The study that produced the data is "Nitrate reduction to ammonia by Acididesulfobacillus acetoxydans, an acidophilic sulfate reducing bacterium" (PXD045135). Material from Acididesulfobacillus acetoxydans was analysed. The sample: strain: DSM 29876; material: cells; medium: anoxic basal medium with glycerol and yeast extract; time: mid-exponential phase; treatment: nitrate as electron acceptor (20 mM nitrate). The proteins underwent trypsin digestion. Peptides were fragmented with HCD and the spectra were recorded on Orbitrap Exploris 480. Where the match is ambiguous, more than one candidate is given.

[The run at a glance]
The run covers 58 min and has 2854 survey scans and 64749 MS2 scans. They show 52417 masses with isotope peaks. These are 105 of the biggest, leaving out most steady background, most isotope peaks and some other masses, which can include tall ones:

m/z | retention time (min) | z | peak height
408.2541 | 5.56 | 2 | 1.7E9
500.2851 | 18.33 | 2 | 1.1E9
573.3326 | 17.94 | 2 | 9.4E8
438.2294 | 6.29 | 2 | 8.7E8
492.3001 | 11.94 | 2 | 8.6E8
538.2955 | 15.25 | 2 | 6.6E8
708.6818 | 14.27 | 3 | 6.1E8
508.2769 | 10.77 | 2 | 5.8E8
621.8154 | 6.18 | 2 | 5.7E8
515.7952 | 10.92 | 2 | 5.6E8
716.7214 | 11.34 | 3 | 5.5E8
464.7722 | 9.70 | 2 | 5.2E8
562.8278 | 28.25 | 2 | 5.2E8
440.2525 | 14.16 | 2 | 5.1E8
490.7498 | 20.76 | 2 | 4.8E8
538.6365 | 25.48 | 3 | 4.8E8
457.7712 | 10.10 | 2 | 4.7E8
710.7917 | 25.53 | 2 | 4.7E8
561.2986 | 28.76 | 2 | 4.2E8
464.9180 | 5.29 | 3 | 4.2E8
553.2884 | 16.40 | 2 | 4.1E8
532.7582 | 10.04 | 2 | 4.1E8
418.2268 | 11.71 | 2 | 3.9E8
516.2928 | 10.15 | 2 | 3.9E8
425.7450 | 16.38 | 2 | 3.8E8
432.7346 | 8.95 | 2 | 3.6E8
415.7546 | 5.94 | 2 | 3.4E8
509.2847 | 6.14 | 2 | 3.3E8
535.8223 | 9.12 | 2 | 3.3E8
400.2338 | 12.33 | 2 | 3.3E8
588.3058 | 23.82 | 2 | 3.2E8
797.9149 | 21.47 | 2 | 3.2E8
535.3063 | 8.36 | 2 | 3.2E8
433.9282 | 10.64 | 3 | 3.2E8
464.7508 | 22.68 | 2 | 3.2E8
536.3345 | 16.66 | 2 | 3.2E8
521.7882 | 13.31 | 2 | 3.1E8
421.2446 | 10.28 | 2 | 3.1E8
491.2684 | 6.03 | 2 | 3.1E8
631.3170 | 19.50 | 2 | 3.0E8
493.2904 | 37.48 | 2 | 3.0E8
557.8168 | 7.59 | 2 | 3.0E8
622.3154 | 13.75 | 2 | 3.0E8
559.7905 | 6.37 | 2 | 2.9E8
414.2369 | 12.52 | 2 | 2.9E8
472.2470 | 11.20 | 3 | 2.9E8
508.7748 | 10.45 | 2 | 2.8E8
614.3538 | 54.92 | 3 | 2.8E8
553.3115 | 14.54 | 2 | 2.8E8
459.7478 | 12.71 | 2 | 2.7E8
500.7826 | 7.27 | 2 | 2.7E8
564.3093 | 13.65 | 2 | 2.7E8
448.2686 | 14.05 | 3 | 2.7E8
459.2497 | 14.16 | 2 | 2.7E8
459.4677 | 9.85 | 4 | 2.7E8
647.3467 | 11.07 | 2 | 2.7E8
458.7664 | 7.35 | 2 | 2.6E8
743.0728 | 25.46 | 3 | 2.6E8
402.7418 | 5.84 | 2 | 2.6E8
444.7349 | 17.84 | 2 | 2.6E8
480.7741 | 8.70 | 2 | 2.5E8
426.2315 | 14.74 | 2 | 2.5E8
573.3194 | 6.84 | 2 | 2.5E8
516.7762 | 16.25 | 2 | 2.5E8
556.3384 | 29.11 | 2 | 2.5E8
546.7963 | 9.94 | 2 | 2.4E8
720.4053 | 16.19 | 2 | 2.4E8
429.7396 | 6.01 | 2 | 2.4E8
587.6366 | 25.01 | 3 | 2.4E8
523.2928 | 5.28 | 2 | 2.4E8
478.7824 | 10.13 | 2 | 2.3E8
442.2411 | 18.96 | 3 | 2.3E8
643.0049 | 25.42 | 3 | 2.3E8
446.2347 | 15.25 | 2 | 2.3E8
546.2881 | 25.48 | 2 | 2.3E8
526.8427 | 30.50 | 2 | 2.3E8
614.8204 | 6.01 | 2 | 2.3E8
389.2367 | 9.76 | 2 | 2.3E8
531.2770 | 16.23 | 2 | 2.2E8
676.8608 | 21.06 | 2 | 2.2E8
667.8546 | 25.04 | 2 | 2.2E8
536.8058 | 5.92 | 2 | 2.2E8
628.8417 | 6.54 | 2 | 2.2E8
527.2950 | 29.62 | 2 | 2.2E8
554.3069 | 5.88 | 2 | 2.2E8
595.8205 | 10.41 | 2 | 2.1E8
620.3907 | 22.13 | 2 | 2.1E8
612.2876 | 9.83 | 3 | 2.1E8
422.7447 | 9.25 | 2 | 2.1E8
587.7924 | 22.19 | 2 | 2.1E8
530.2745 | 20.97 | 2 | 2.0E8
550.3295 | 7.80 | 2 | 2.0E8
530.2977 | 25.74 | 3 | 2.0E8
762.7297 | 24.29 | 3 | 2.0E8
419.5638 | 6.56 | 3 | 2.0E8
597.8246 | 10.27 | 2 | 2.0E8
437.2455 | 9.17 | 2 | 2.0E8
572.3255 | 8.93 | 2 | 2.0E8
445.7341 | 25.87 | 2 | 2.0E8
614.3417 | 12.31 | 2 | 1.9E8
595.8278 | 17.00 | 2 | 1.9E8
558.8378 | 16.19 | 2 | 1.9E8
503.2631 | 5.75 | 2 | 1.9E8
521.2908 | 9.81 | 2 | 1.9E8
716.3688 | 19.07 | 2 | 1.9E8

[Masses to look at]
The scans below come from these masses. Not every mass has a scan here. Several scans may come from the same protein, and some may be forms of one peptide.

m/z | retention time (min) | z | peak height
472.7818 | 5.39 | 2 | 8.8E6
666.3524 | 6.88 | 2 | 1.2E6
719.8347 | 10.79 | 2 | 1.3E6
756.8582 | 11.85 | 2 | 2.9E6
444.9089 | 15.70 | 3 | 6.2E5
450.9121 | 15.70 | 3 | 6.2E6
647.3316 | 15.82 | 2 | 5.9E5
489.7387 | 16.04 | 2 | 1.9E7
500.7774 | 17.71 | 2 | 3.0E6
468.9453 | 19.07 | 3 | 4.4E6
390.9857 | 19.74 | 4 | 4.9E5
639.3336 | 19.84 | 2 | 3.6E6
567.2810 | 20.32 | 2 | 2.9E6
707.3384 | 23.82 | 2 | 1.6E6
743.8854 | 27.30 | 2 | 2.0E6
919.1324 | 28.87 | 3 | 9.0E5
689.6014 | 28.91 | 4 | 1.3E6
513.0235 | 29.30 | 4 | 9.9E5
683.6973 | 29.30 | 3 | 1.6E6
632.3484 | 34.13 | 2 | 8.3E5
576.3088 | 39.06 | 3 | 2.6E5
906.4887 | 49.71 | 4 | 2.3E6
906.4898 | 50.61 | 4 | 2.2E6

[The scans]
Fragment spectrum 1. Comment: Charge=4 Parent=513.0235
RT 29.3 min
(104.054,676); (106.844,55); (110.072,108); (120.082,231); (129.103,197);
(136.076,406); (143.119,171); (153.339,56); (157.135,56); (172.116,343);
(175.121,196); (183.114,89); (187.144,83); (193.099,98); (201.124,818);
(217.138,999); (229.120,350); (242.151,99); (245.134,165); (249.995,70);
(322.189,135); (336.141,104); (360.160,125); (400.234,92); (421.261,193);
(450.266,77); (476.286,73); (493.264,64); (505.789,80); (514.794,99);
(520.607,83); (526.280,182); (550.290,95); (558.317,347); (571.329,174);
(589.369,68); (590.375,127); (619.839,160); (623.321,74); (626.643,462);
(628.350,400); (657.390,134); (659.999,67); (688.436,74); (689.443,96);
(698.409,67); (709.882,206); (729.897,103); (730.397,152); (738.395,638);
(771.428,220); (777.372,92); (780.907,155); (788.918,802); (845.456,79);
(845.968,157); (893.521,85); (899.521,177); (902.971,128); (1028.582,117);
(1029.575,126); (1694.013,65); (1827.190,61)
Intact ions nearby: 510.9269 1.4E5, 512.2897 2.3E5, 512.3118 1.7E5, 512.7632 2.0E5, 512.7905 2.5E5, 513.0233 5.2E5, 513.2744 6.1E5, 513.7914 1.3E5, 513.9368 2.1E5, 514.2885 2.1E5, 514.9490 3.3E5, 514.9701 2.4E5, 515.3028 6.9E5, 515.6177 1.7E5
Matches:
1. MLDLTGYNLEKNVHVFR (firm, 99%)
Source protein: Cyclic pyranopterin phosphate synthase (DEACI_0403, A0A8S0XAG3)
Peaks accounted for: [(104.05, "imm(M)"), (110.07, "imm(H)"), (120.08, "imm(F)"), (136.08, "imm(Y)"), (175.12, "y1"), (201.12, "int. LD-CO"), (217.14, "a2"), (229.12, "int. LD"), (245.13, "b2"), (322.19, "y2"), (360.16, "b3"), (421.26, "y3"), (450.27, "y7++"), (505.79, "y8-H2O++"), (514.79, "y8++"), (526.28, "y13+++"), (558.32, "y4"), (571.33, "y9++"), (619.84, "y10-NH3++"), (628.35, "y10++"), (657.39, "y5"), (709.88, "y11++"), (738.40, "y12++"), (771.43, "y6"), (788.92, "y13++"), (845.46, "y14++"), (899.52, "y7"), (902.97, "y15++"), (1028.58, "y8")]
Probable second peptide in the scan: MGFVIITSR [z=2] - b3 336.14, y4 476.29, y5 589.37, y6 688.44

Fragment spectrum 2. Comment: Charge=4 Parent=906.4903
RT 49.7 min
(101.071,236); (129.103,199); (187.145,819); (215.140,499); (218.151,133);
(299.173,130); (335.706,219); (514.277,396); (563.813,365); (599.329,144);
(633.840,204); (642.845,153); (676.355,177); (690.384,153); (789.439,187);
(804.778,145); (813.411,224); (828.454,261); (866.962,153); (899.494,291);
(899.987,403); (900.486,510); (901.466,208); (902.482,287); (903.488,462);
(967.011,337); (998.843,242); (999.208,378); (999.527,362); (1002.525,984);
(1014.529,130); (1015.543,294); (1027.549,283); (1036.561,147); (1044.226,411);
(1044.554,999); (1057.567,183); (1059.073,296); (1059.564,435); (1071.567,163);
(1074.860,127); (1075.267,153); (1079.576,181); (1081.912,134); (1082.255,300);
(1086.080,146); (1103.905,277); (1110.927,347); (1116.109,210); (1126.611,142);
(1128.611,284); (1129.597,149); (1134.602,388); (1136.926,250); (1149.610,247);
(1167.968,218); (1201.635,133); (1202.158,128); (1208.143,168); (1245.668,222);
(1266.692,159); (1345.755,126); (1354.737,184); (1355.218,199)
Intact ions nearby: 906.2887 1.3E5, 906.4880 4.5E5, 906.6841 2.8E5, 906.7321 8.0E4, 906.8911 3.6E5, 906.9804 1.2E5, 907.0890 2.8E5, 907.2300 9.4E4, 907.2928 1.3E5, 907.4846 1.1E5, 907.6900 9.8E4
Matches:
1. LTVSDIASEPAHFLTELPYANLNELVDLRPER (good, 90%)
Source protein: Beta-lactamase superfamily domain protein (DEACI_4043, A0A8S0X7D2)
Peaks accounted for: [(187.15, "a2"), (215.14, "b2"), (299.17, "int. ANL"), (335.71, "y5++"), (563.81, "y9++"), (899.99, "y15++"), (900.49, "y15++ iso1"), (998.84, "y26+++"), (1036.56, "y27+++"), (1071.57, "y18++"), (1103.91, "y29+++"), (1126.61, "y9"), (1136.93, "y30+++"), (1201.64, "y20++")]

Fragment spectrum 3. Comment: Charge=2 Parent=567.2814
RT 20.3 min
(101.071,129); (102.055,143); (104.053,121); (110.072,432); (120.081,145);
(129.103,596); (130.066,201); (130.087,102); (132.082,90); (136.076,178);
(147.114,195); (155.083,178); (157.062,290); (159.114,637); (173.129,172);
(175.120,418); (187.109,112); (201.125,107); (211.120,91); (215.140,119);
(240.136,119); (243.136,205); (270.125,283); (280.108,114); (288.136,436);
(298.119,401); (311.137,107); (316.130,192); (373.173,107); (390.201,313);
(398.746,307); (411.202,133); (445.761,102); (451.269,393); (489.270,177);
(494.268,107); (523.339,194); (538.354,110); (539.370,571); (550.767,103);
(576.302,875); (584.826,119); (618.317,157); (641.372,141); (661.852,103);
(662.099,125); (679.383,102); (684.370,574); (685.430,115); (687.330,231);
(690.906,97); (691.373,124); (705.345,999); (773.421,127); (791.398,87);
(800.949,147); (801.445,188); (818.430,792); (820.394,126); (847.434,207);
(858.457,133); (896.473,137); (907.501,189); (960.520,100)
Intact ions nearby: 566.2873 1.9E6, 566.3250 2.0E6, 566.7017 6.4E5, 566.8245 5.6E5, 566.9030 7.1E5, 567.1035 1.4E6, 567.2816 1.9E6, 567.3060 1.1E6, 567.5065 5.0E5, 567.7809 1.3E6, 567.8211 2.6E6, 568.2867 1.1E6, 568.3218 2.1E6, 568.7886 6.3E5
Matches:
1. EWLESVNEK (firm, 99%)
Source protein: Thymidylate kinase (tmk, A0A8S0XWQ5)
Peaks accounted for: [(102.06, "a1"), (129.10, "y1-H2O"), (130.09, "y1-NH3"), (147.11, "y1"), (288.14, "a2"), (298.12, "b2-H2O"), (316.13, "b2"), (373.17, "y3-NH3"), (390.20, "y3"), (411.20, "b3-H2O"), (489.27, "y4"), (576.30, "y5"), (687.33, "y6-H2O"), (705.35, "y6"), (818.43, "y7")]
Probable second peptide in the scan: AREVLDYIR [z=2] - y1 175.12, y3 451.27, y5 679.38, b6 684.37, b7 847.43, b8 960.52

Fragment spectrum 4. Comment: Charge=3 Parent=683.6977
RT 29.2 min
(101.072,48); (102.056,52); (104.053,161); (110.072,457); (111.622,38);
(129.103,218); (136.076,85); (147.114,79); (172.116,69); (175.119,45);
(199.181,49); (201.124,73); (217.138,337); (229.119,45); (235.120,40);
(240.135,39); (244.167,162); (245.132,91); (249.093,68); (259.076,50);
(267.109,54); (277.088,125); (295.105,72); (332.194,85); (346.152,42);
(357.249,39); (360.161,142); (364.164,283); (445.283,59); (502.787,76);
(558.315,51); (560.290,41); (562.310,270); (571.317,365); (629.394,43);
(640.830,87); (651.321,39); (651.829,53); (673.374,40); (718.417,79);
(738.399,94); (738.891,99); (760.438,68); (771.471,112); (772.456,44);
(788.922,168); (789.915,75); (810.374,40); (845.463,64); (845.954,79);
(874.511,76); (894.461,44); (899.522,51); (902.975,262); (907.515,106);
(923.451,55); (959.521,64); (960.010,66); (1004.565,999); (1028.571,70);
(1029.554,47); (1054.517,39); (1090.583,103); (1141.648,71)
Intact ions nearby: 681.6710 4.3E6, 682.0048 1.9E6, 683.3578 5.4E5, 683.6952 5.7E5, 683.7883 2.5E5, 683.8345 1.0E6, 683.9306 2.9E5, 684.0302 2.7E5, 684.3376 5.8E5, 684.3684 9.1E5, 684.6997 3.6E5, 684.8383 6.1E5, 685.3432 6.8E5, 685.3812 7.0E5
The same neutral mass as scan 1, in a different charge state and at about the same time. The peaks in common include scan 1's y4, y7, y8, y9++, y12++, y13++, y14++ and y15++.
Matches:
1. MLDLTGYNLEKNVHVFR (firm, 99%)
Source protein: Cyclic pyranopterin phosphate synthase (DEACI_0403, A0A8S0XAG3)
Peaks accounted for: [(102.06, "imm(E)"), (104.05, "imm(M)"), (110.07, "imm(H)"), (136.08, "imm(Y)"), (175.12, "y1"), (217.14, "a2"), (245.13, "b2"), (360.16, "b3"), (558.32, "y4"), (571.32, "y9++"), (738.40, "y12++"), (788.92, "y13++"), (845.46, "y14++"), (894.46, "y15-NH3++"), (899.52, "y7"), (902.98, "y15++"), (959.52, "y16++"), (1028.57, "y8"), (1141.65, "y9")]

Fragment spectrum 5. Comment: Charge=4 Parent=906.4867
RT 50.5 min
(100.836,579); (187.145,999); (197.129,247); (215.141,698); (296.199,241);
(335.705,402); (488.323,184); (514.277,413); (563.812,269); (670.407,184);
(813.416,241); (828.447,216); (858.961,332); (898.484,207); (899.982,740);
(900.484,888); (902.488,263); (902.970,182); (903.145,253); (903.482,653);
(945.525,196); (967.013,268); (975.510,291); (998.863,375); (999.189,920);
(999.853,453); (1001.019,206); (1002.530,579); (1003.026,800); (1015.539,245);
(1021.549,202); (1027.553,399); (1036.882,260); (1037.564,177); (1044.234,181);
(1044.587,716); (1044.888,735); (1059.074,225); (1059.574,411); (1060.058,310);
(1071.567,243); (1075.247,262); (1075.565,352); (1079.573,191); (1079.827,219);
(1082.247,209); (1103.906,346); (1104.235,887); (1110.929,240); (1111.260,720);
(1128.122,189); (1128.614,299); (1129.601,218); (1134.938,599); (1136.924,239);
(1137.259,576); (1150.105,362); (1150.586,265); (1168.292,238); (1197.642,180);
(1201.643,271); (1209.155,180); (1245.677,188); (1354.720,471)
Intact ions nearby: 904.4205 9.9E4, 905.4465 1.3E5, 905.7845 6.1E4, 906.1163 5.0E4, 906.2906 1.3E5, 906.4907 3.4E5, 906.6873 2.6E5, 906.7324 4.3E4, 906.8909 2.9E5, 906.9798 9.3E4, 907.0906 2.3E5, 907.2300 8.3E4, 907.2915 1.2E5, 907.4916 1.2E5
The same precursor as scan 2. Recurring here: scan 2's y5++, y9++, y15++, y18++, y20++, y26+++, y29+++ and y30+++.
Matches:
1. LTVSDIASEPAHFLTELPYANLNELVDLRPER (good, 90%)
Source protein: Beta-lactamase superfamily domain protein (DEACI_4043, A0A8S0X7D2)
Peaks accounted for: [(187.15, "a2"), (197.13, "b2-H2O"), (215.14, "b2"), (296.20, "b3-H2O"), (335.71, "y5++"), (563.81, "y9++"), (670.41, "y5"), (899.98, "y15++"), (900.48, "y15++ iso1"), (903.15, "y23+++"), (903.48, "y23+++ iso1"), (998.86, "y26+++"), (999.19, "y26+++ iso1"), (1071.57, "y18++"), (1103.91, "y29+++"), (1104.24, "y29+++ iso1"), (1128.12, "y19++"), (1128.61, "y19++ iso1"), (1136.92, "y30+++"), (1137.26, "y30+++ iso1"), (1201.64, "y20++")]

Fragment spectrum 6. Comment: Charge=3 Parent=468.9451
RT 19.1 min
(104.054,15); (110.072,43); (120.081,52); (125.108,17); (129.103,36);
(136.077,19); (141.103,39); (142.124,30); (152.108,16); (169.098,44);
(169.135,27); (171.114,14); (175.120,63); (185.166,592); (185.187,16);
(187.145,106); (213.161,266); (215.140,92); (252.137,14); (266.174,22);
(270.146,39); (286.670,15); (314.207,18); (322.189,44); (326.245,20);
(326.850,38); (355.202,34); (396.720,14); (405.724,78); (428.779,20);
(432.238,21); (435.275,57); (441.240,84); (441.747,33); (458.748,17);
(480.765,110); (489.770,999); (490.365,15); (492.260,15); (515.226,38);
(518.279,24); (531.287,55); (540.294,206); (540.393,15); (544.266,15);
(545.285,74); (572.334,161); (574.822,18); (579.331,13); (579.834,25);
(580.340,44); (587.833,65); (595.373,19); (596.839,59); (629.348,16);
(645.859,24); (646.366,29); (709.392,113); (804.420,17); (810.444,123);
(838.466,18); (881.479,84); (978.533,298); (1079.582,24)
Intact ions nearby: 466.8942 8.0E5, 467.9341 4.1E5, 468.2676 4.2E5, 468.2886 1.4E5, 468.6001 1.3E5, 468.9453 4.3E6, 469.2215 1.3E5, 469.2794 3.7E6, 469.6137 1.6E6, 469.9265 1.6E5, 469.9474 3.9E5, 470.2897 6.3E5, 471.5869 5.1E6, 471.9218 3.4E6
Matches:
1. LVLTPATHHLFR (firm, 99%)
Source protein: Beta-lactamase superfamily domain protein (DEACI_4043, A0A8S0X7D2)
Peaks accounted for: [(110.07, "imm(H)"), (120.08, "imm(F)"), (141.10, "int. PA-CO"), (169.10, "int. PA"), (175.12, "y1"), (185.17, "a2"), (187.15, "int. LT-CO"), (213.16, "b2"), (215.14, "int. LT"), (252.14, "int. TPA-H2O"), (270.15, "int. TPA"), (286.67, "y4++"), (314.21, "int. VLT"), (322.19, "y2"), (326.25, "b3"), (355.20, "y5++"), (396.72, "y6-H2O++"), (405.72, "y6++"), (432.24, "y7-H2O++"), (435.28, "y3"), (441.24, "y7++"), (480.77, "y8-H2O++"), (489.77, "y8++"), (531.29, "y9-H2O++"), (540.29, "y9++"), (544.27, "int. PATHH"), (572.33, "y4"), (587.83, "y10-H2O++"), (596.84, "y10++"), (646.37, "y11++"), (709.39, "y5"), (810.44, "y6"), (881.48, "y7"), (978.53, "y8"), (1079.58, "y9")]

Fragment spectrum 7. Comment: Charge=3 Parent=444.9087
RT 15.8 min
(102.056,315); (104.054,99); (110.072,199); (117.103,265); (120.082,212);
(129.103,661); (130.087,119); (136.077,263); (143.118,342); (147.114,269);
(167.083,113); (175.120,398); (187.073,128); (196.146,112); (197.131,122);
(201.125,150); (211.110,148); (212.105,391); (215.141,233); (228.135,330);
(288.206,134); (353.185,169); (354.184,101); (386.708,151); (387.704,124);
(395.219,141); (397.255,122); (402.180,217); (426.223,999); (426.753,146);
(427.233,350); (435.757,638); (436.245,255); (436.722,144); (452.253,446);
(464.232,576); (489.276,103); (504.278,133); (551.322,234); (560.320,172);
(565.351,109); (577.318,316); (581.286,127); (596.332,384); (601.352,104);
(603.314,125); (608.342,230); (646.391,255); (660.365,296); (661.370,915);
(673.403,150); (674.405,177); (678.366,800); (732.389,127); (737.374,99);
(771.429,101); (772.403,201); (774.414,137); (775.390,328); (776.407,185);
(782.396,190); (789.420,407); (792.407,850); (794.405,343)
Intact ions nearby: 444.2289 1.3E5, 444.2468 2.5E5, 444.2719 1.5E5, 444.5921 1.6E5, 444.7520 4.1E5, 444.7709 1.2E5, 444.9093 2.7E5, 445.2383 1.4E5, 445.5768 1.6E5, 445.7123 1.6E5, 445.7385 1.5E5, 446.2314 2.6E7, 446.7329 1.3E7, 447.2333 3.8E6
Matches:
1. QLE[Dehydrated]VVGEGIGGHR (tentative, 60%)
2. QLEVVGE[Dehydrated]GIGGHR (speculative, 25%)
3. other (speculative, 15%)
The site of the modification is ambiguous.
Source protein: Beta-lactamase superfamily domain protein (DEACI_4043, A0A8S0X7D2)
Peaks accounted for under the best match: [(102.06, "imm(E)"), (110.07, "imm(H)"), (175.12, "y1"), (228.14, "int. GIG"), (353.19, "b3"), (354.18, "y7-H2O++"), (426.22, "y4"), (452.25, "b4"), (551.32, "b5"), (596.33, "y6"), (608.34, "b6"), (737.37, "b7"), (776.41, "b8-H2O"), (782.40, "y8"), (794.41, "b8")]

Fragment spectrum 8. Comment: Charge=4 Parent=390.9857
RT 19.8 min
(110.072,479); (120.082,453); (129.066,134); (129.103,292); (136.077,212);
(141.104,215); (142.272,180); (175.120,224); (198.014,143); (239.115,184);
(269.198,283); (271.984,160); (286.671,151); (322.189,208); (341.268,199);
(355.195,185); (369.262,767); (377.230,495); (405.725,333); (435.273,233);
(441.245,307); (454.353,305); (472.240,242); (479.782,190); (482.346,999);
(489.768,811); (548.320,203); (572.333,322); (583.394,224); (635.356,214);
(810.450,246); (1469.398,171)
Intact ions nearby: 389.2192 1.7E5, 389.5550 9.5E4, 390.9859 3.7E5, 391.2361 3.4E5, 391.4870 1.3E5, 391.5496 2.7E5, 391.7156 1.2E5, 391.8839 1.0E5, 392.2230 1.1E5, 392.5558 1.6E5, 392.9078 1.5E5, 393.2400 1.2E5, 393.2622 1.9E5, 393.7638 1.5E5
Compared with scan 6, this peptide measures about 156.10 Da heavier. Shared peaks include that scan's y3, y4, y4++, y5++, y6, y6++, y7++ and y8++. Shifted by that mass: scan 6's b2 to 369.26 (b3 here), b3 to 482.35 (b4 here).
Matches:
1. RLVLTPATHHLFR (firm, 99%)
Source protein: Beta-lactamase superfamily domain protein (DEACI_4043, A0A8S0X7D2)
Peaks accounted for: [(110.07, "imm(H)"), (120.08, "imm(F)"), (175.12, "y1"), (239.12, "int. TH"), (286.67, "y4++"), (322.19, "y2"), (341.27, "a3"), (355.20, "y5++"), (369.26, "b3"), (405.73, "y6++"), (435.27, "y3"), (441.25, "y7++"), (454.35, "a4"), (482.35, "b4"), (489.77, "y8++"), (572.33, "y4"), (583.39, "b5"), (810.45, "y6")]

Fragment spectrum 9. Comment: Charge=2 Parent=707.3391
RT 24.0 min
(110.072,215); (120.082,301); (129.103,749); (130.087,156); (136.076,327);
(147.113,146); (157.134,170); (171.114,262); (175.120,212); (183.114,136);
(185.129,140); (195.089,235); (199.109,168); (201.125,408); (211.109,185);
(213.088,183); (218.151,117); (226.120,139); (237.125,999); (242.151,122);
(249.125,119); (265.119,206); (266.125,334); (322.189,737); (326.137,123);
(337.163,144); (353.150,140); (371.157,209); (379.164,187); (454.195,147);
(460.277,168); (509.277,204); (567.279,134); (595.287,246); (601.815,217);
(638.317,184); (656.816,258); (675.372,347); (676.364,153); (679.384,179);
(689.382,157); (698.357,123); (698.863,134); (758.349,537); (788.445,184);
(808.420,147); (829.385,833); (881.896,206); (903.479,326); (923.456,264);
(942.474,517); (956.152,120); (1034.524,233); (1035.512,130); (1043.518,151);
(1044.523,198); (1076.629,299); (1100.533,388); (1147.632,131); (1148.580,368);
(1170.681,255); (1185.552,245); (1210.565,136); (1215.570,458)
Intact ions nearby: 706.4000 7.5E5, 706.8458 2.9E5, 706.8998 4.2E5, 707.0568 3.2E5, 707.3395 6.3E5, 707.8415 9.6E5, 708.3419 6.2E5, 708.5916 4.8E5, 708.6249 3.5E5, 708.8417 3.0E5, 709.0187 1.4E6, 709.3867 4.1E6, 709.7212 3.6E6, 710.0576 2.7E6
Matches:
1. TPDGTLAYTGDFR (firm, 99%)
Source protein: Beta-lactamase superfamily domain protein (DEACI_4043, A0A8S0X7D2)
Peaks accounted for: [(120.08, "imm(F)"), (136.08, "imm(Y)"), (171.11, "a2"), (175.12, "y1"), (199.11, "b2"), (322.19, "y2"), (353.15, "b4-H2O"), (371.16, "b4"), (454.20, "b5-H2O"), (567.28, "b6-H2O"), (595.29, "y5"), (638.32, "b7-H2O"), (656.82, "y12++"), (758.35, "y6"), (829.39, "y7"), (942.47, "y8"), (1043.52, "y9"), (1100.53, "y10"), (1215.57, "y11")]
Probable second peptide in the scan: TYNMDISQIEAK [z=2] - y1 147.11, y2 218.15, b2 265.12, b3 379.16, y4 460.28, y6 675.37, y8 903.48, y9 1034.52

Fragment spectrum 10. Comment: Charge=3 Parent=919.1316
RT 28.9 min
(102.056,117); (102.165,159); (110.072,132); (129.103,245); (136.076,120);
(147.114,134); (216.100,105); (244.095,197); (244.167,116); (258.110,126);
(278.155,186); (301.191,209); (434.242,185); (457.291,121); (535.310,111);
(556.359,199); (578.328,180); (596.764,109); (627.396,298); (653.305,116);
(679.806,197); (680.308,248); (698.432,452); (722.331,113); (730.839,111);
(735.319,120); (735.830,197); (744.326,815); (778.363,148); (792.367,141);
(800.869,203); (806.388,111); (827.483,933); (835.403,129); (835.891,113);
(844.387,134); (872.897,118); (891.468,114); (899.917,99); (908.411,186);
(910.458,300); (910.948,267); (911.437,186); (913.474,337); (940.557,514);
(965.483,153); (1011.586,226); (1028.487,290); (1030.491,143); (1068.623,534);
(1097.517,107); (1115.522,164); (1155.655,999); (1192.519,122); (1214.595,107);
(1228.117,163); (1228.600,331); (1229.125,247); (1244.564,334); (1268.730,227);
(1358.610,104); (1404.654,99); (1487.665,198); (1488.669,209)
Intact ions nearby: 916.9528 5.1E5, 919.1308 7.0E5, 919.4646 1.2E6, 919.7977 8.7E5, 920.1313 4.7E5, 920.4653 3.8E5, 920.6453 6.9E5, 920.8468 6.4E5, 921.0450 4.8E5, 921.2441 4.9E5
Matches:
1. AGEAPRPDAYSENELSGAIEAAVRPGK (firm, 99%)
Source protein: Beta-lactamase superfamily domain protein (DEACI_4043, A0A8S0X7D2)
Peaks accounted for: [(102.06, "imm(E)"), (129.10, "y1-H2O"), (136.08, "imm(Y)"), (147.11, "y1"), (216.10, "int. SGA"), (244.10, "int. EN"), (258.11, "b3"), (301.19, "y3"), (457.29, "y4"), (556.36, "y5"), (578.33, "y12++"), (627.40, "y6"), (679.81, "b13++"), (680.31, "b13++ iso1"), (698.43, "y7"), (735.32, "b14-H2O++"), (744.33, "b14++"), (792.37, "b15-NH3++"), (800.87, "b15++"), (827.48, "y8"), (844.39, "b16++"), (872.90, "b17++"), (899.92, "b18-NH3++"), (908.41, "b18++"), (913.47, "p-NH3+++"), (940.56, "y9"), (1011.59, "y10"), (1028.49, "b10"), (1030.49, "y20-NH3++"), (1068.62, "y11"), (1097.52, "b11-H2O"), (1115.52, "b11"), (1155.66, "y12"), (1228.12, "b24++"), (1244.56, "b12"), (1268.73, "y13"), (1358.61, "b13"), (1487.67, "b14"), (1488.67, "b14 iso1")]

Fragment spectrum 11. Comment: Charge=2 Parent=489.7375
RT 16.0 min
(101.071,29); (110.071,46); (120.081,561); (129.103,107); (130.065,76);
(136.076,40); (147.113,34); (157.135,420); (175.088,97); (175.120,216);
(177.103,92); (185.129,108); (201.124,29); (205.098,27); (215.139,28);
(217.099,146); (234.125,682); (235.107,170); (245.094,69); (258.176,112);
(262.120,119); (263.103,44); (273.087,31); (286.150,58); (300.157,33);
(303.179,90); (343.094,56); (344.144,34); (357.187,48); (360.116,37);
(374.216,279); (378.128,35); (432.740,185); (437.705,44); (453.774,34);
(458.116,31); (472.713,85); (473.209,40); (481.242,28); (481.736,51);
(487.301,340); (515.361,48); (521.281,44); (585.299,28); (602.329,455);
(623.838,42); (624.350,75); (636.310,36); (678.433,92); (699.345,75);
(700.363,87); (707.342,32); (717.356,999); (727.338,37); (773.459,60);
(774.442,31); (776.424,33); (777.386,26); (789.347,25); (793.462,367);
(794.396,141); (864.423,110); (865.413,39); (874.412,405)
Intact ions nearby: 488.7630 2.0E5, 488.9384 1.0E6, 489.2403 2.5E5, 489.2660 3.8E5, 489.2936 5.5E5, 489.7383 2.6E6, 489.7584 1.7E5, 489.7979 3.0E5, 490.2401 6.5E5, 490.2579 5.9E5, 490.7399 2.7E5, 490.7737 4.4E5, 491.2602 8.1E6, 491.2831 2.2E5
Matches:
1. NFDDLAQR (firm, 99%)
Source protein: Thymidylate kinase (tmk, A0A8S0XWQ5)
Peaks accounted for: [(101.07, "imm(Q)"), (120.08, "imm(F)"), (157.14, "int. LA-CO"), (175.12, "y1"), (185.13, "int. LA"), (234.13, "a2"), (235.11, "int. FD-CO"), (245.09, "b2-NH3"), (262.12, "b2"), (263.10, "int. FD"), (286.15, "y2-NH3"), (300.16, "int. DLA"), (303.18, "y2"), (344.14, "int. DDL"), (357.19, "y3-NH3"), (374.22, "y3"), (487.30, "y4"), (585.30, "y5-NH3"), (602.33, "y5"), (699.35, "y6-H2O"), (717.36, "y6"), (864.42, "y7")]

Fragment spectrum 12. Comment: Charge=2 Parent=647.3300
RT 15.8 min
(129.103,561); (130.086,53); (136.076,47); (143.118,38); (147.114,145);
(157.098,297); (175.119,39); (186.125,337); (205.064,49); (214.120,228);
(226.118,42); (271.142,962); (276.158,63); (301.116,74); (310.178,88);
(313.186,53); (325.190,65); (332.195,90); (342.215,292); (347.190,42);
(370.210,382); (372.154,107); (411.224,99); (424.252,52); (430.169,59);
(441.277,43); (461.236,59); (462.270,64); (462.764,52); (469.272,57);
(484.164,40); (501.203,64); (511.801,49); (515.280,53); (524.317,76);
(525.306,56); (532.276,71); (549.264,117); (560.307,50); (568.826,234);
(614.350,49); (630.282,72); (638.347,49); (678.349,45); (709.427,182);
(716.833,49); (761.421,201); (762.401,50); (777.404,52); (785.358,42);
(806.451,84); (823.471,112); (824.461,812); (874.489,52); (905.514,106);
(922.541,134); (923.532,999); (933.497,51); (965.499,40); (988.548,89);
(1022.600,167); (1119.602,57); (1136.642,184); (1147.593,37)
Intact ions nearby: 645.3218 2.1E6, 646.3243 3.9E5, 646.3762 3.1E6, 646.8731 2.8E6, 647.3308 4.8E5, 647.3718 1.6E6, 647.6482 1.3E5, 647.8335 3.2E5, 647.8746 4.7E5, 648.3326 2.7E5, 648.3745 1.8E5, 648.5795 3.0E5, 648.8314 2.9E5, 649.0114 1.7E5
Matches:
1. M[Oxidation]GTNILVSEGTR (good, 90%)
Source protein: Beta-lactamase superfamily domain protein (DEACI_4043, A0A8S0X7D2)
Peaks accounted for: [(175.12, "y1"), (205.06, "b2"), (549.26, "y5"), (761.42, "y7"), (874.49, "y8"), (988.55, "y9")]
Probable second peptide in the scan: GVNVVNGKLTYK [z=2] - y1 147.11, b2 157.10, b3 271.14, y2 310.18, b4 370.21, y3 411.22, y6 709.43, y7 823.47, y8 922.54

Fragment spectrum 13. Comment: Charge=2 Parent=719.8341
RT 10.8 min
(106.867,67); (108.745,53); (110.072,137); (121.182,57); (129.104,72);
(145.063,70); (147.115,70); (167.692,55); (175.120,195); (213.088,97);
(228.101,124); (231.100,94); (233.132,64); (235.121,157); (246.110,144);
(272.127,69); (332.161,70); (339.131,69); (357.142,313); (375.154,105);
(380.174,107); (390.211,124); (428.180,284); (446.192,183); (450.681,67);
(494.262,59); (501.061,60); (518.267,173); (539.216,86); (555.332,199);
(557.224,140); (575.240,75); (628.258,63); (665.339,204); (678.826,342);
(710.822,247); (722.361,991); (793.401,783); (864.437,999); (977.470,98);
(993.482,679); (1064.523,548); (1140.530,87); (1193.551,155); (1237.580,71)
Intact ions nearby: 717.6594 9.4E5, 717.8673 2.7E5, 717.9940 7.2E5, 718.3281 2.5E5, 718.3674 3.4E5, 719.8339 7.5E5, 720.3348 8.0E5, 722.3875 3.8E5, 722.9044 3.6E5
Matches:
1. SGTEAEAAGFQQSR (firm, 99%)
Source protein: HTH-type transcriptional regulatory protein TyrR (DEACI_0614, A0A8S0W1V2)
Peaks accounted for: [(145.06, "b2"), (175.12, "y1"), (213.09, "int. TE-H2O"), (228.10, "b3-H2O"), (231.10, "int. TE"), (246.11, "b3"), (272.13, "int. AEA"), (357.14, "b4-H2O"), (375.15, "b4"), (390.21, "y3"), (428.18, "b5-H2O"), (446.19, "b5"), (518.27, "y4"), (557.22, "b6-H2O"), (575.24, "b6"), (628.26, "b7-H2O"), (665.34, "y5"), (710.82, "p-H2O++"), (722.36, "y6"), (793.40, "y7"), (864.44, "y8"), (993.48, "y9"), (1064.52, "y10"), (1193.55, "y11")]

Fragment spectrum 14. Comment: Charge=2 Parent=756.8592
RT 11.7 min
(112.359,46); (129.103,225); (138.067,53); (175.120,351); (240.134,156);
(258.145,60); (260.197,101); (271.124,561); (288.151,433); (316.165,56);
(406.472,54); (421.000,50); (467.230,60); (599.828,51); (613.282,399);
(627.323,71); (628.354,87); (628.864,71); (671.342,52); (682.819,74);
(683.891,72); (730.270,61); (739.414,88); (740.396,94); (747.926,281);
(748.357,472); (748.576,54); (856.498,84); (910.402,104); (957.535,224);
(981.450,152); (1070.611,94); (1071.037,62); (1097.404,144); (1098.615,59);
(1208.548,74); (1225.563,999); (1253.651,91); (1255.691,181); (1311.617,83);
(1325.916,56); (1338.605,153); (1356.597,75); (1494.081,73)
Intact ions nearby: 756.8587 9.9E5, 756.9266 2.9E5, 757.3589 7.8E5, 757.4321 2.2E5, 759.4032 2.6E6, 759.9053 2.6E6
Matches:
1. MRPFANGQGSYER (good, 90%)
Source protein: Cyclic pyranopterin phosphate synthase (DEACI_0403, A0A8S0XAG3)
Peaks accounted for: [(175.12, "y1"), (271.12, "b2-NH3"), (288.15, "b2"), (316.17, "int. PFA"), (467.23, "y3"), (613.28, "y11++"), (682.82, "y12-NH3++"), (748.36, "p-NH3++"), (910.40, "y8"), (981.45, "y9"), (1208.55, "y11-NH3"), (1225.56, "y11"), (1338.61, "b12")]

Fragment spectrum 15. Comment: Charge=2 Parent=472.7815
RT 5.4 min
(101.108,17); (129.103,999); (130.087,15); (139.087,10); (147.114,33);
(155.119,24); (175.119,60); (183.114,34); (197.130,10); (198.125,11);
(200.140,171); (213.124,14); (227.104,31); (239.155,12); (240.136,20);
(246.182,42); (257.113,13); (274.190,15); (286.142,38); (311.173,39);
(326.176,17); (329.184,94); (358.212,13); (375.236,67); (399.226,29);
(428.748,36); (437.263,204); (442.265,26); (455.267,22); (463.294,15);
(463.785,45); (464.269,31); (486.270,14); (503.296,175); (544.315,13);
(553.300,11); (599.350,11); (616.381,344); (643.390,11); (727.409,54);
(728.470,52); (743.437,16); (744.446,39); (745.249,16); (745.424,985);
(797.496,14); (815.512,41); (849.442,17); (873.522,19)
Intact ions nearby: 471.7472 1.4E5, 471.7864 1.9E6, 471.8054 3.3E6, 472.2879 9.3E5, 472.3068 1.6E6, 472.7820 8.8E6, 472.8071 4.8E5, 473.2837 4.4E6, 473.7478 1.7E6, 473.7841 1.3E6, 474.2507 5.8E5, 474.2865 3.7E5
Matches:
1. AKELQTVR (firm, 99%)
Source protein: Cyclic pyranopterin phosphate synthase (DEACI_0403, A0A8S0XAG3)
Peaks accounted for: [(101.11, "imm(K)"), (175.12, "y1"), (183.11, "b2-NH3"), (200.14, "b2"), (213.12, "b4-NH3++"), (274.19, "y2"), (311.17, "b3-H2O"), (329.18, "b3"), (358.21, "y3-NH3"), (375.24, "y3"), (428.75, "y7-NH3++"), (437.26, "y7++"), (442.27, "b4"), (464.27, "p-NH3++"), (486.27, "y4-NH3"), (503.30, "y4"), (553.30, "b5-NH3"), (599.35, "y5-NH3"), (616.38, "y5"), (727.41, "y6-H2O"), (745.42, "y6"), (873.52, "y7")]

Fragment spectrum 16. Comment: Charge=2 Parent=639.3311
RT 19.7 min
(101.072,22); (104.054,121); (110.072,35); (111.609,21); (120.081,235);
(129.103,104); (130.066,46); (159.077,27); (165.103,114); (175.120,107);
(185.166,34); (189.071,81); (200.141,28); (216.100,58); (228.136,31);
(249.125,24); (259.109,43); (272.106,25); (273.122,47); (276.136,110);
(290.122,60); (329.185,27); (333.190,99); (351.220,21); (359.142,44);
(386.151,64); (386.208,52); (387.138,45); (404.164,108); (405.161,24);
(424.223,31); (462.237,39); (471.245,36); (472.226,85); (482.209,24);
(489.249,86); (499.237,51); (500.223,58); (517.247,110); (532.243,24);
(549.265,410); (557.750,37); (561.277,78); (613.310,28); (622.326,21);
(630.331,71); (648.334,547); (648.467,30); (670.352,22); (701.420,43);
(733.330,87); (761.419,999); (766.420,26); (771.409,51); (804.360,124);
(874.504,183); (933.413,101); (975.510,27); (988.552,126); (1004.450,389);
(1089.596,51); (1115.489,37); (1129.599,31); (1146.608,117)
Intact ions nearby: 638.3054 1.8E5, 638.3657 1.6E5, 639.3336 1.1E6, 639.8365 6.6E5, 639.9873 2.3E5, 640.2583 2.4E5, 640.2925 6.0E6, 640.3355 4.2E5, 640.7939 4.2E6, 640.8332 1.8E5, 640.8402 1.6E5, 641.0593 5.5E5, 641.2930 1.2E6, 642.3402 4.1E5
Against scan 12, this peptide measures about 16.00 Da lighter. The peaks in common include that scan's y1, y5, y7, y8 and y9. Shifted by that mass: that scan's b2 to 189.07.
Matches:
1. MGTNILVSEGTR (firm, 99%)
Source protein: Beta-lactamase superfamily domain protein (DEACI_4043, A0A8S0X7D2)
Peaks accounted for: [(104.05, "imm(M)"), (159.08, "int. GT"), (175.12, "y1"), (189.07, "b2"), (200.14, "int. NI-CO"), (216.10, "int. TN"), (228.14, "int. NI"), (272.11, "b3-H2O"), (273.12, "int. GTN"), (290.12, "b3"), (329.19, "int. TNI"), (333.19, "y3"), (386.15, "b4-H2O"), (386.21, "int. GTNI"), (387.14, "b4-NH3"), (404.16, "b4"), (462.24, "y4"), (489.25, "a5"), (499.24, "b5-H2O"), (500.22, "b5-NH3"), (517.25, "b5"), (532.24, "y5-NH3"), (549.27, "y5"), (613.31, "b6-NH3"), (630.33, "b6"), (648.33, "y6"), (761.42, "y7"), (874.50, "y8"), (988.55, "y9"), (1089.60, "y10"), (1129.60, "y11-NH3"), (1146.61, "y11")]
Probable second peptide in the scan: FQAEAGDWAER [z=2] - b2 276.14, y4 561.28, y6 733.33, y8 933.41, y9 1004.45

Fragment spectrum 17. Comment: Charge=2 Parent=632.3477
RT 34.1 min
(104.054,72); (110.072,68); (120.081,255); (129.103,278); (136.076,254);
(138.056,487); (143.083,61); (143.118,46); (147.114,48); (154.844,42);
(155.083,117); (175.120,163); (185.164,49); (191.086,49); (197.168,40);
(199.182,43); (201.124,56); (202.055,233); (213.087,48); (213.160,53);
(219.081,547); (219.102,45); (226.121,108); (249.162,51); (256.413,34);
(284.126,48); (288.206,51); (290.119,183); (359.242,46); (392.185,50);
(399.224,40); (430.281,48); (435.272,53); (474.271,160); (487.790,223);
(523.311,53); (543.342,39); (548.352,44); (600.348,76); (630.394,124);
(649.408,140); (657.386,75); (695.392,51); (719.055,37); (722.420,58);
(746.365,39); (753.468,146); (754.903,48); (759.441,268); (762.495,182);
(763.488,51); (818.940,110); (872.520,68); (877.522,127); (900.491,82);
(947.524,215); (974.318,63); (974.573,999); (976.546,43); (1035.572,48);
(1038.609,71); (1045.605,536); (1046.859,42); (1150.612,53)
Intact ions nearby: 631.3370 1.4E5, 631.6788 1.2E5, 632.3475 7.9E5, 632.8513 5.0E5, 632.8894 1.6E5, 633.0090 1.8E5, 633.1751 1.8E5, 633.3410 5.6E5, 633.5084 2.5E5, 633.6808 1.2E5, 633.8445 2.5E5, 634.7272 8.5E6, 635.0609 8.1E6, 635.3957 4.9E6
Matches:
1. AM[Oxidation]APDLTLFIR (firm, 99%)
Source protein: Thymidylate kinase (tmk, A0A8S0XWQ5)
Peaks accounted for: [(104.05, "imm(M)"), (120.08, "imm(F)"), (155.08, "b2-CH4SO"), (175.12, "y1"), (191.09, "a2"), (213.09, "int. PD"), (219.08, "b2"), (226.12, "b3-CH4SO"), (284.13, "int. APD"), (288.21, "y2"), (290.12, "b3"), (435.27, "y3"), (487.79, "y8++"), (523.31, "y9++"), (548.35, "y4"), (600.35, "p-CH4SO++"), (649.41, "y5"), (762.50, "y6"), (877.52, "y7"), (974.57, "y8"), (1045.61, "y9")]
Probable second peptide in the scan: LDYLESLALAR [z=2] - y3 359.24, b3 392.19, y4 430.28, y6 630.39, y7 759.44, y8 872.52, y10 1150.61

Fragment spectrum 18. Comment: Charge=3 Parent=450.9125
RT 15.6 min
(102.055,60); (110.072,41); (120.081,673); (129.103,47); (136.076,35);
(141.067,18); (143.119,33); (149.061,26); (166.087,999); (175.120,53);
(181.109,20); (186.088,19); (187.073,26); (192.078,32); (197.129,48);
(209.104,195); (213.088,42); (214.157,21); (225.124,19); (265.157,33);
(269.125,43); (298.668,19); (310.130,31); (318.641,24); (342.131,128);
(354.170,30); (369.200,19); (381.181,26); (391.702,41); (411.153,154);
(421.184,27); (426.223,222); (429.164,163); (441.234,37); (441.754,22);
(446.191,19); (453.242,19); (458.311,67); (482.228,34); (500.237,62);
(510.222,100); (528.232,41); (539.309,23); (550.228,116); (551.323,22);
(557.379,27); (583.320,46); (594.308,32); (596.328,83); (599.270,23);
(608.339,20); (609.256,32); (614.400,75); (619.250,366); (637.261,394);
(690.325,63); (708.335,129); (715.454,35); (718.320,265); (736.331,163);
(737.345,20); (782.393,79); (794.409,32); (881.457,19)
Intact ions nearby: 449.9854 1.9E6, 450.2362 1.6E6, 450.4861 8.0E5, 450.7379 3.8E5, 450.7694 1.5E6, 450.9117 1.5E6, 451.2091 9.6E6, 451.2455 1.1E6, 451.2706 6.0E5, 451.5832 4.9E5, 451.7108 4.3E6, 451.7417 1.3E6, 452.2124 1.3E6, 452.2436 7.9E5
Matches:
1. QLEVVGEGIGGHR (firm, 99%)
Source protein: Beta-lactamase superfamily domain protein (DEACI_4043, A0A8S0X7D2)
Peaks accounted for: [(102.06, "imm(E)"), (110.07, "imm(H)"), (175.12, "y1"), (214.16, "a2"), (225.12, "b2-NH3"), (298.67, "y6++"), (354.17, "b3-NH3"), (369.20, "y3"), (391.70, "y8++"), (426.22, "y4"), (441.23, "y9++"), (539.31, "y5"), (551.32, "b5-H2O"), (596.33, "y6"), (608.34, "b6-H2O"), (782.39, "y8"), (794.41, "b8-H2O"), (881.46, "y9")]
Probable second peptide in the scan: AHPDESVF [z=2] - y1 166.09, b2 209.10, y2 265.16, b4 421.18, b5 550.23, b6 637.26, b7 736.33

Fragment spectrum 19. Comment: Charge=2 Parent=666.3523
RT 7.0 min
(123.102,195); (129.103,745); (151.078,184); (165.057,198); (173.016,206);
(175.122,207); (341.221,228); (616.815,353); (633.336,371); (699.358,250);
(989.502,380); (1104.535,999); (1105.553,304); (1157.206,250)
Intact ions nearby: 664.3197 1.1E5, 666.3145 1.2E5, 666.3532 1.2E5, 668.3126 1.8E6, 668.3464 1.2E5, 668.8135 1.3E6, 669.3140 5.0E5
Matches:
1. VKDENISSGAGVR (good, 90%)
Source protein: HTH-type transcriptional regulatory protein TyrR (DEACI_0614, A0A8S0W1V2)
Peaks accounted for: [(175.12, "y1"), (616.82, "y12++"), (633.34, "y7"), (699.36, "b6"), (989.50, "y10"), (1104.54, "y11")]

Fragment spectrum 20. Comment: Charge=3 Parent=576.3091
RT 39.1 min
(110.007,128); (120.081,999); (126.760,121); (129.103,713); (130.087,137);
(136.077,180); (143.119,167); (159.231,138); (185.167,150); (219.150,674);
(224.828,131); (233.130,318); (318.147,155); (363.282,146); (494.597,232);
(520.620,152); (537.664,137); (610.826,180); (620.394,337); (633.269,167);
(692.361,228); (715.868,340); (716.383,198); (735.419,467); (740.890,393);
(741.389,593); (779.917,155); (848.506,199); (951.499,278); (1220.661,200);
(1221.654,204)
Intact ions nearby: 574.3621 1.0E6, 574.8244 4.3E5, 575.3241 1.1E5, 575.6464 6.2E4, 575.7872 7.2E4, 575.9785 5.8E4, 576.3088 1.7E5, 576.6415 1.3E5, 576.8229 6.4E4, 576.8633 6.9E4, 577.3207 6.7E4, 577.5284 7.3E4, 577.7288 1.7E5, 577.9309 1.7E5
Matches:
1. VFPYGEWIDFGRLK (good, 90%)
Source protein: Beta-lactamase superfamily domain protein (DEACI_4043, A0A8S0X7D2)
Peaks accounted for: [(120.08, "imm(F)"), (129.10, "y1-H2O"), (130.09, "y1-NH3"), (136.08, "imm(Y)"), (219.15, "a2"), (318.15, "int. PYG"), (610.83, "y10++"), (620.39, "y5"), (633.27, "int. PYGEW"), (692.36, "y11++"), (735.42, "y6"), (740.89, "y12++"), (741.39, "y12++ iso1"), (848.51, "y7"), (1220.66, "y10"), (1221.65, "y10 iso1")]

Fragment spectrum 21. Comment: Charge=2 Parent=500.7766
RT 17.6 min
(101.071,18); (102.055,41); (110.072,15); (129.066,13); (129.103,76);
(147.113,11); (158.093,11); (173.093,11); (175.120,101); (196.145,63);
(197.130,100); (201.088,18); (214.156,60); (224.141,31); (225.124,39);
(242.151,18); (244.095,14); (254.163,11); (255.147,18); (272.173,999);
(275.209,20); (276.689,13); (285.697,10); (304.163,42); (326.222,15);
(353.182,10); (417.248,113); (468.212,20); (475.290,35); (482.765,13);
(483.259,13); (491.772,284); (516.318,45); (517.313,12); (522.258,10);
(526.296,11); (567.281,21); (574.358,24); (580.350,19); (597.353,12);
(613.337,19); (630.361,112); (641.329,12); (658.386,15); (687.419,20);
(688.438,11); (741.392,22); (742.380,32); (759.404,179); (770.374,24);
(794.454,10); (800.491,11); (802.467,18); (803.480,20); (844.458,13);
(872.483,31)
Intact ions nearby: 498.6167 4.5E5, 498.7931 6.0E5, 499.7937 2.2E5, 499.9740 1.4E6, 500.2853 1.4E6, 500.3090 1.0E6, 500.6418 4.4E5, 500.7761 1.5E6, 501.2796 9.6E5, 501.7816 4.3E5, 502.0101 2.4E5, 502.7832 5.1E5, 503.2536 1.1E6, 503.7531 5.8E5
Matches:
1. QLENVLER (firm, 99%)
Source protein: HTH-type transcriptional regulatory protein TyrR (DEACI_0614, A0A8S0W1V2)
Peaks accounted for: [(101.07, "a1"), (102.06, "imm(E)"), (158.09, "y1-NH3"), (175.12, "y1"), (214.16, "a2"), (224.14, "b2-H2O"), (225.12, "b2-NH3"), (242.15, "b2"), (244.10, "int. EN"), (304.16, "y2"), (353.18, "b3-H2O"), (417.25, "y3"), (468.21, "b4-NH3"), (491.77, "p-H2O++"), (516.32, "y4"), (567.28, "b5-NH3"), (613.34, "y5-NH3"), (630.36, "y5"), (741.39, "y6-H2O"), (742.38, "y6-NH3"), (759.40, "y6"), (872.48, "y7")]

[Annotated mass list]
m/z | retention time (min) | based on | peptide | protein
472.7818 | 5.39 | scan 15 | AKELQTVR | Cyclic pyranopterin phosphate synthase (A0A8S0XAG3)
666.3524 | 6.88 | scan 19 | VKDENISSGAGVR | HTH-type transcriptional regulatory protein TyrR (A0A8S0W1V2)
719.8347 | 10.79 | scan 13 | SGTEAEAAGFQQSR | HTH-type transcriptional regulatory protein TyrR (A0A8S0W1V2)
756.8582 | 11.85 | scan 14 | MRPFANGQGSYER | Cyclic pyranopterin phosphate synthase (A0A8S0XAG3)
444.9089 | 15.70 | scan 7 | QLE[Dehydrated]VVGEGIGGHR (site uncertain) | Beta-lactamase superfamily domain protein (A0A8S0X7D2)
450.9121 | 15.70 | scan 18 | QLEVVGEGIGGHR | Beta-lactamase superfamily domain protein (A0A8S0X7D2)
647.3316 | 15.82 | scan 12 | M[Oxidation]GTNILVSEGTR | Beta-lactamase superfamily domain protein (A0A8S0X7D2)
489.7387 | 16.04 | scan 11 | NFDDLAQR | tmk
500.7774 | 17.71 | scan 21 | QLENVLER | HTH-type transcriptional regulatory protein TyrR (A0A8S0W1V2)
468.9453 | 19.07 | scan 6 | LVLTPATHHLFR | Beta-lactamase superfamily domain protein (A0A8S0X7D2)
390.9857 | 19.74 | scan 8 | RLVLTPATHHLFR | Beta-lactamase superfamily domain protein (A0A8S0X7D2)
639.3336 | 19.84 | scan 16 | MGTNILVSEGTR | Beta-lactamase superfamily domain protein (A0A8S0X7D2)
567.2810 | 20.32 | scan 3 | EWLESVNEK | tmk
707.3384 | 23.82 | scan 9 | TPDGTLAYTGDFR | Beta-lactamase superfamily domain protein (A0A8S0X7D2)
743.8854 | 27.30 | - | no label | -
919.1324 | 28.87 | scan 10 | AGEAPRPDAYSENELSGAIEAAVRPGK | Beta-lactamase superfamily domain protein (A0A8S0X7D2)
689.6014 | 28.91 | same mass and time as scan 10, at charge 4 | AGEAPRPDAYSENELSGAIEAAVRPGK | Beta-lactamase superfamily domain protein (A0A8S0X7D2)
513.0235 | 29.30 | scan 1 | MLDLTGYNLEKNVHVFR | Cyclic pyranopterin phosphate synthase (A0A8S0XAG3)
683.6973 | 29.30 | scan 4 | MLDLTGYNLEKNVHVFR | Cyclic pyranopterin phosphate synthase (A0A8S0XAG3)
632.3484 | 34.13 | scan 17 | AM[Oxidation]APDLTLFIR | tmk
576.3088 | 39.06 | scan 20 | VFPYGEWIDFGRLK | Beta-lactamase superfamily domain protein (A0A8S0X7D2)
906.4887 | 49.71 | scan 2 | LTVSDIASEPAHFLTELPYANLNELVDLRPER | Beta-lactamase superfamily domain protein (A0A8S0X7D2)
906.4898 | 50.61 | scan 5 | LTVSDIASEPAHFLTELPYANLNELVDLRPER | Beta-lactamase superfamily domain protein (A0A8S0X7D2)

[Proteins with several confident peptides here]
- Scans 1, 4, 14 and 15: 3 peptides of Cyclic pyranopterin phosphate synthase (DEACI_0403, A0A8S0XAG3). These scans cover residues 1-17, 233-245 and 469-476 of its 476 residues.
- Scans 2, 5, 6, 7, 8, 9, 10, 12, 16, 18 and 20: 8 peptides of Beta-lactamase superfamily domain protein (DEACI_4043, A0A8S0X7D2). These scans cover residues 117-129, 133-146, 166-178, 197-235, 262-274 and 311-342 of its 434 residues.
- Scans 3, 11 and 17: 3 peptides of Thymidylate kinase (tmk, A0A8S0XWQ5). These scans cover residues 121-140 and 172-179 of its 216 residues.
- Scans 13, 19 and 21: 3 peptides of HTH-type transcriptional regulatory protein TyrR (DEACI_0614, A0A8S0W1V2). These scans cover residues 433-440, 508-521 and 577-589 of its 656 residues.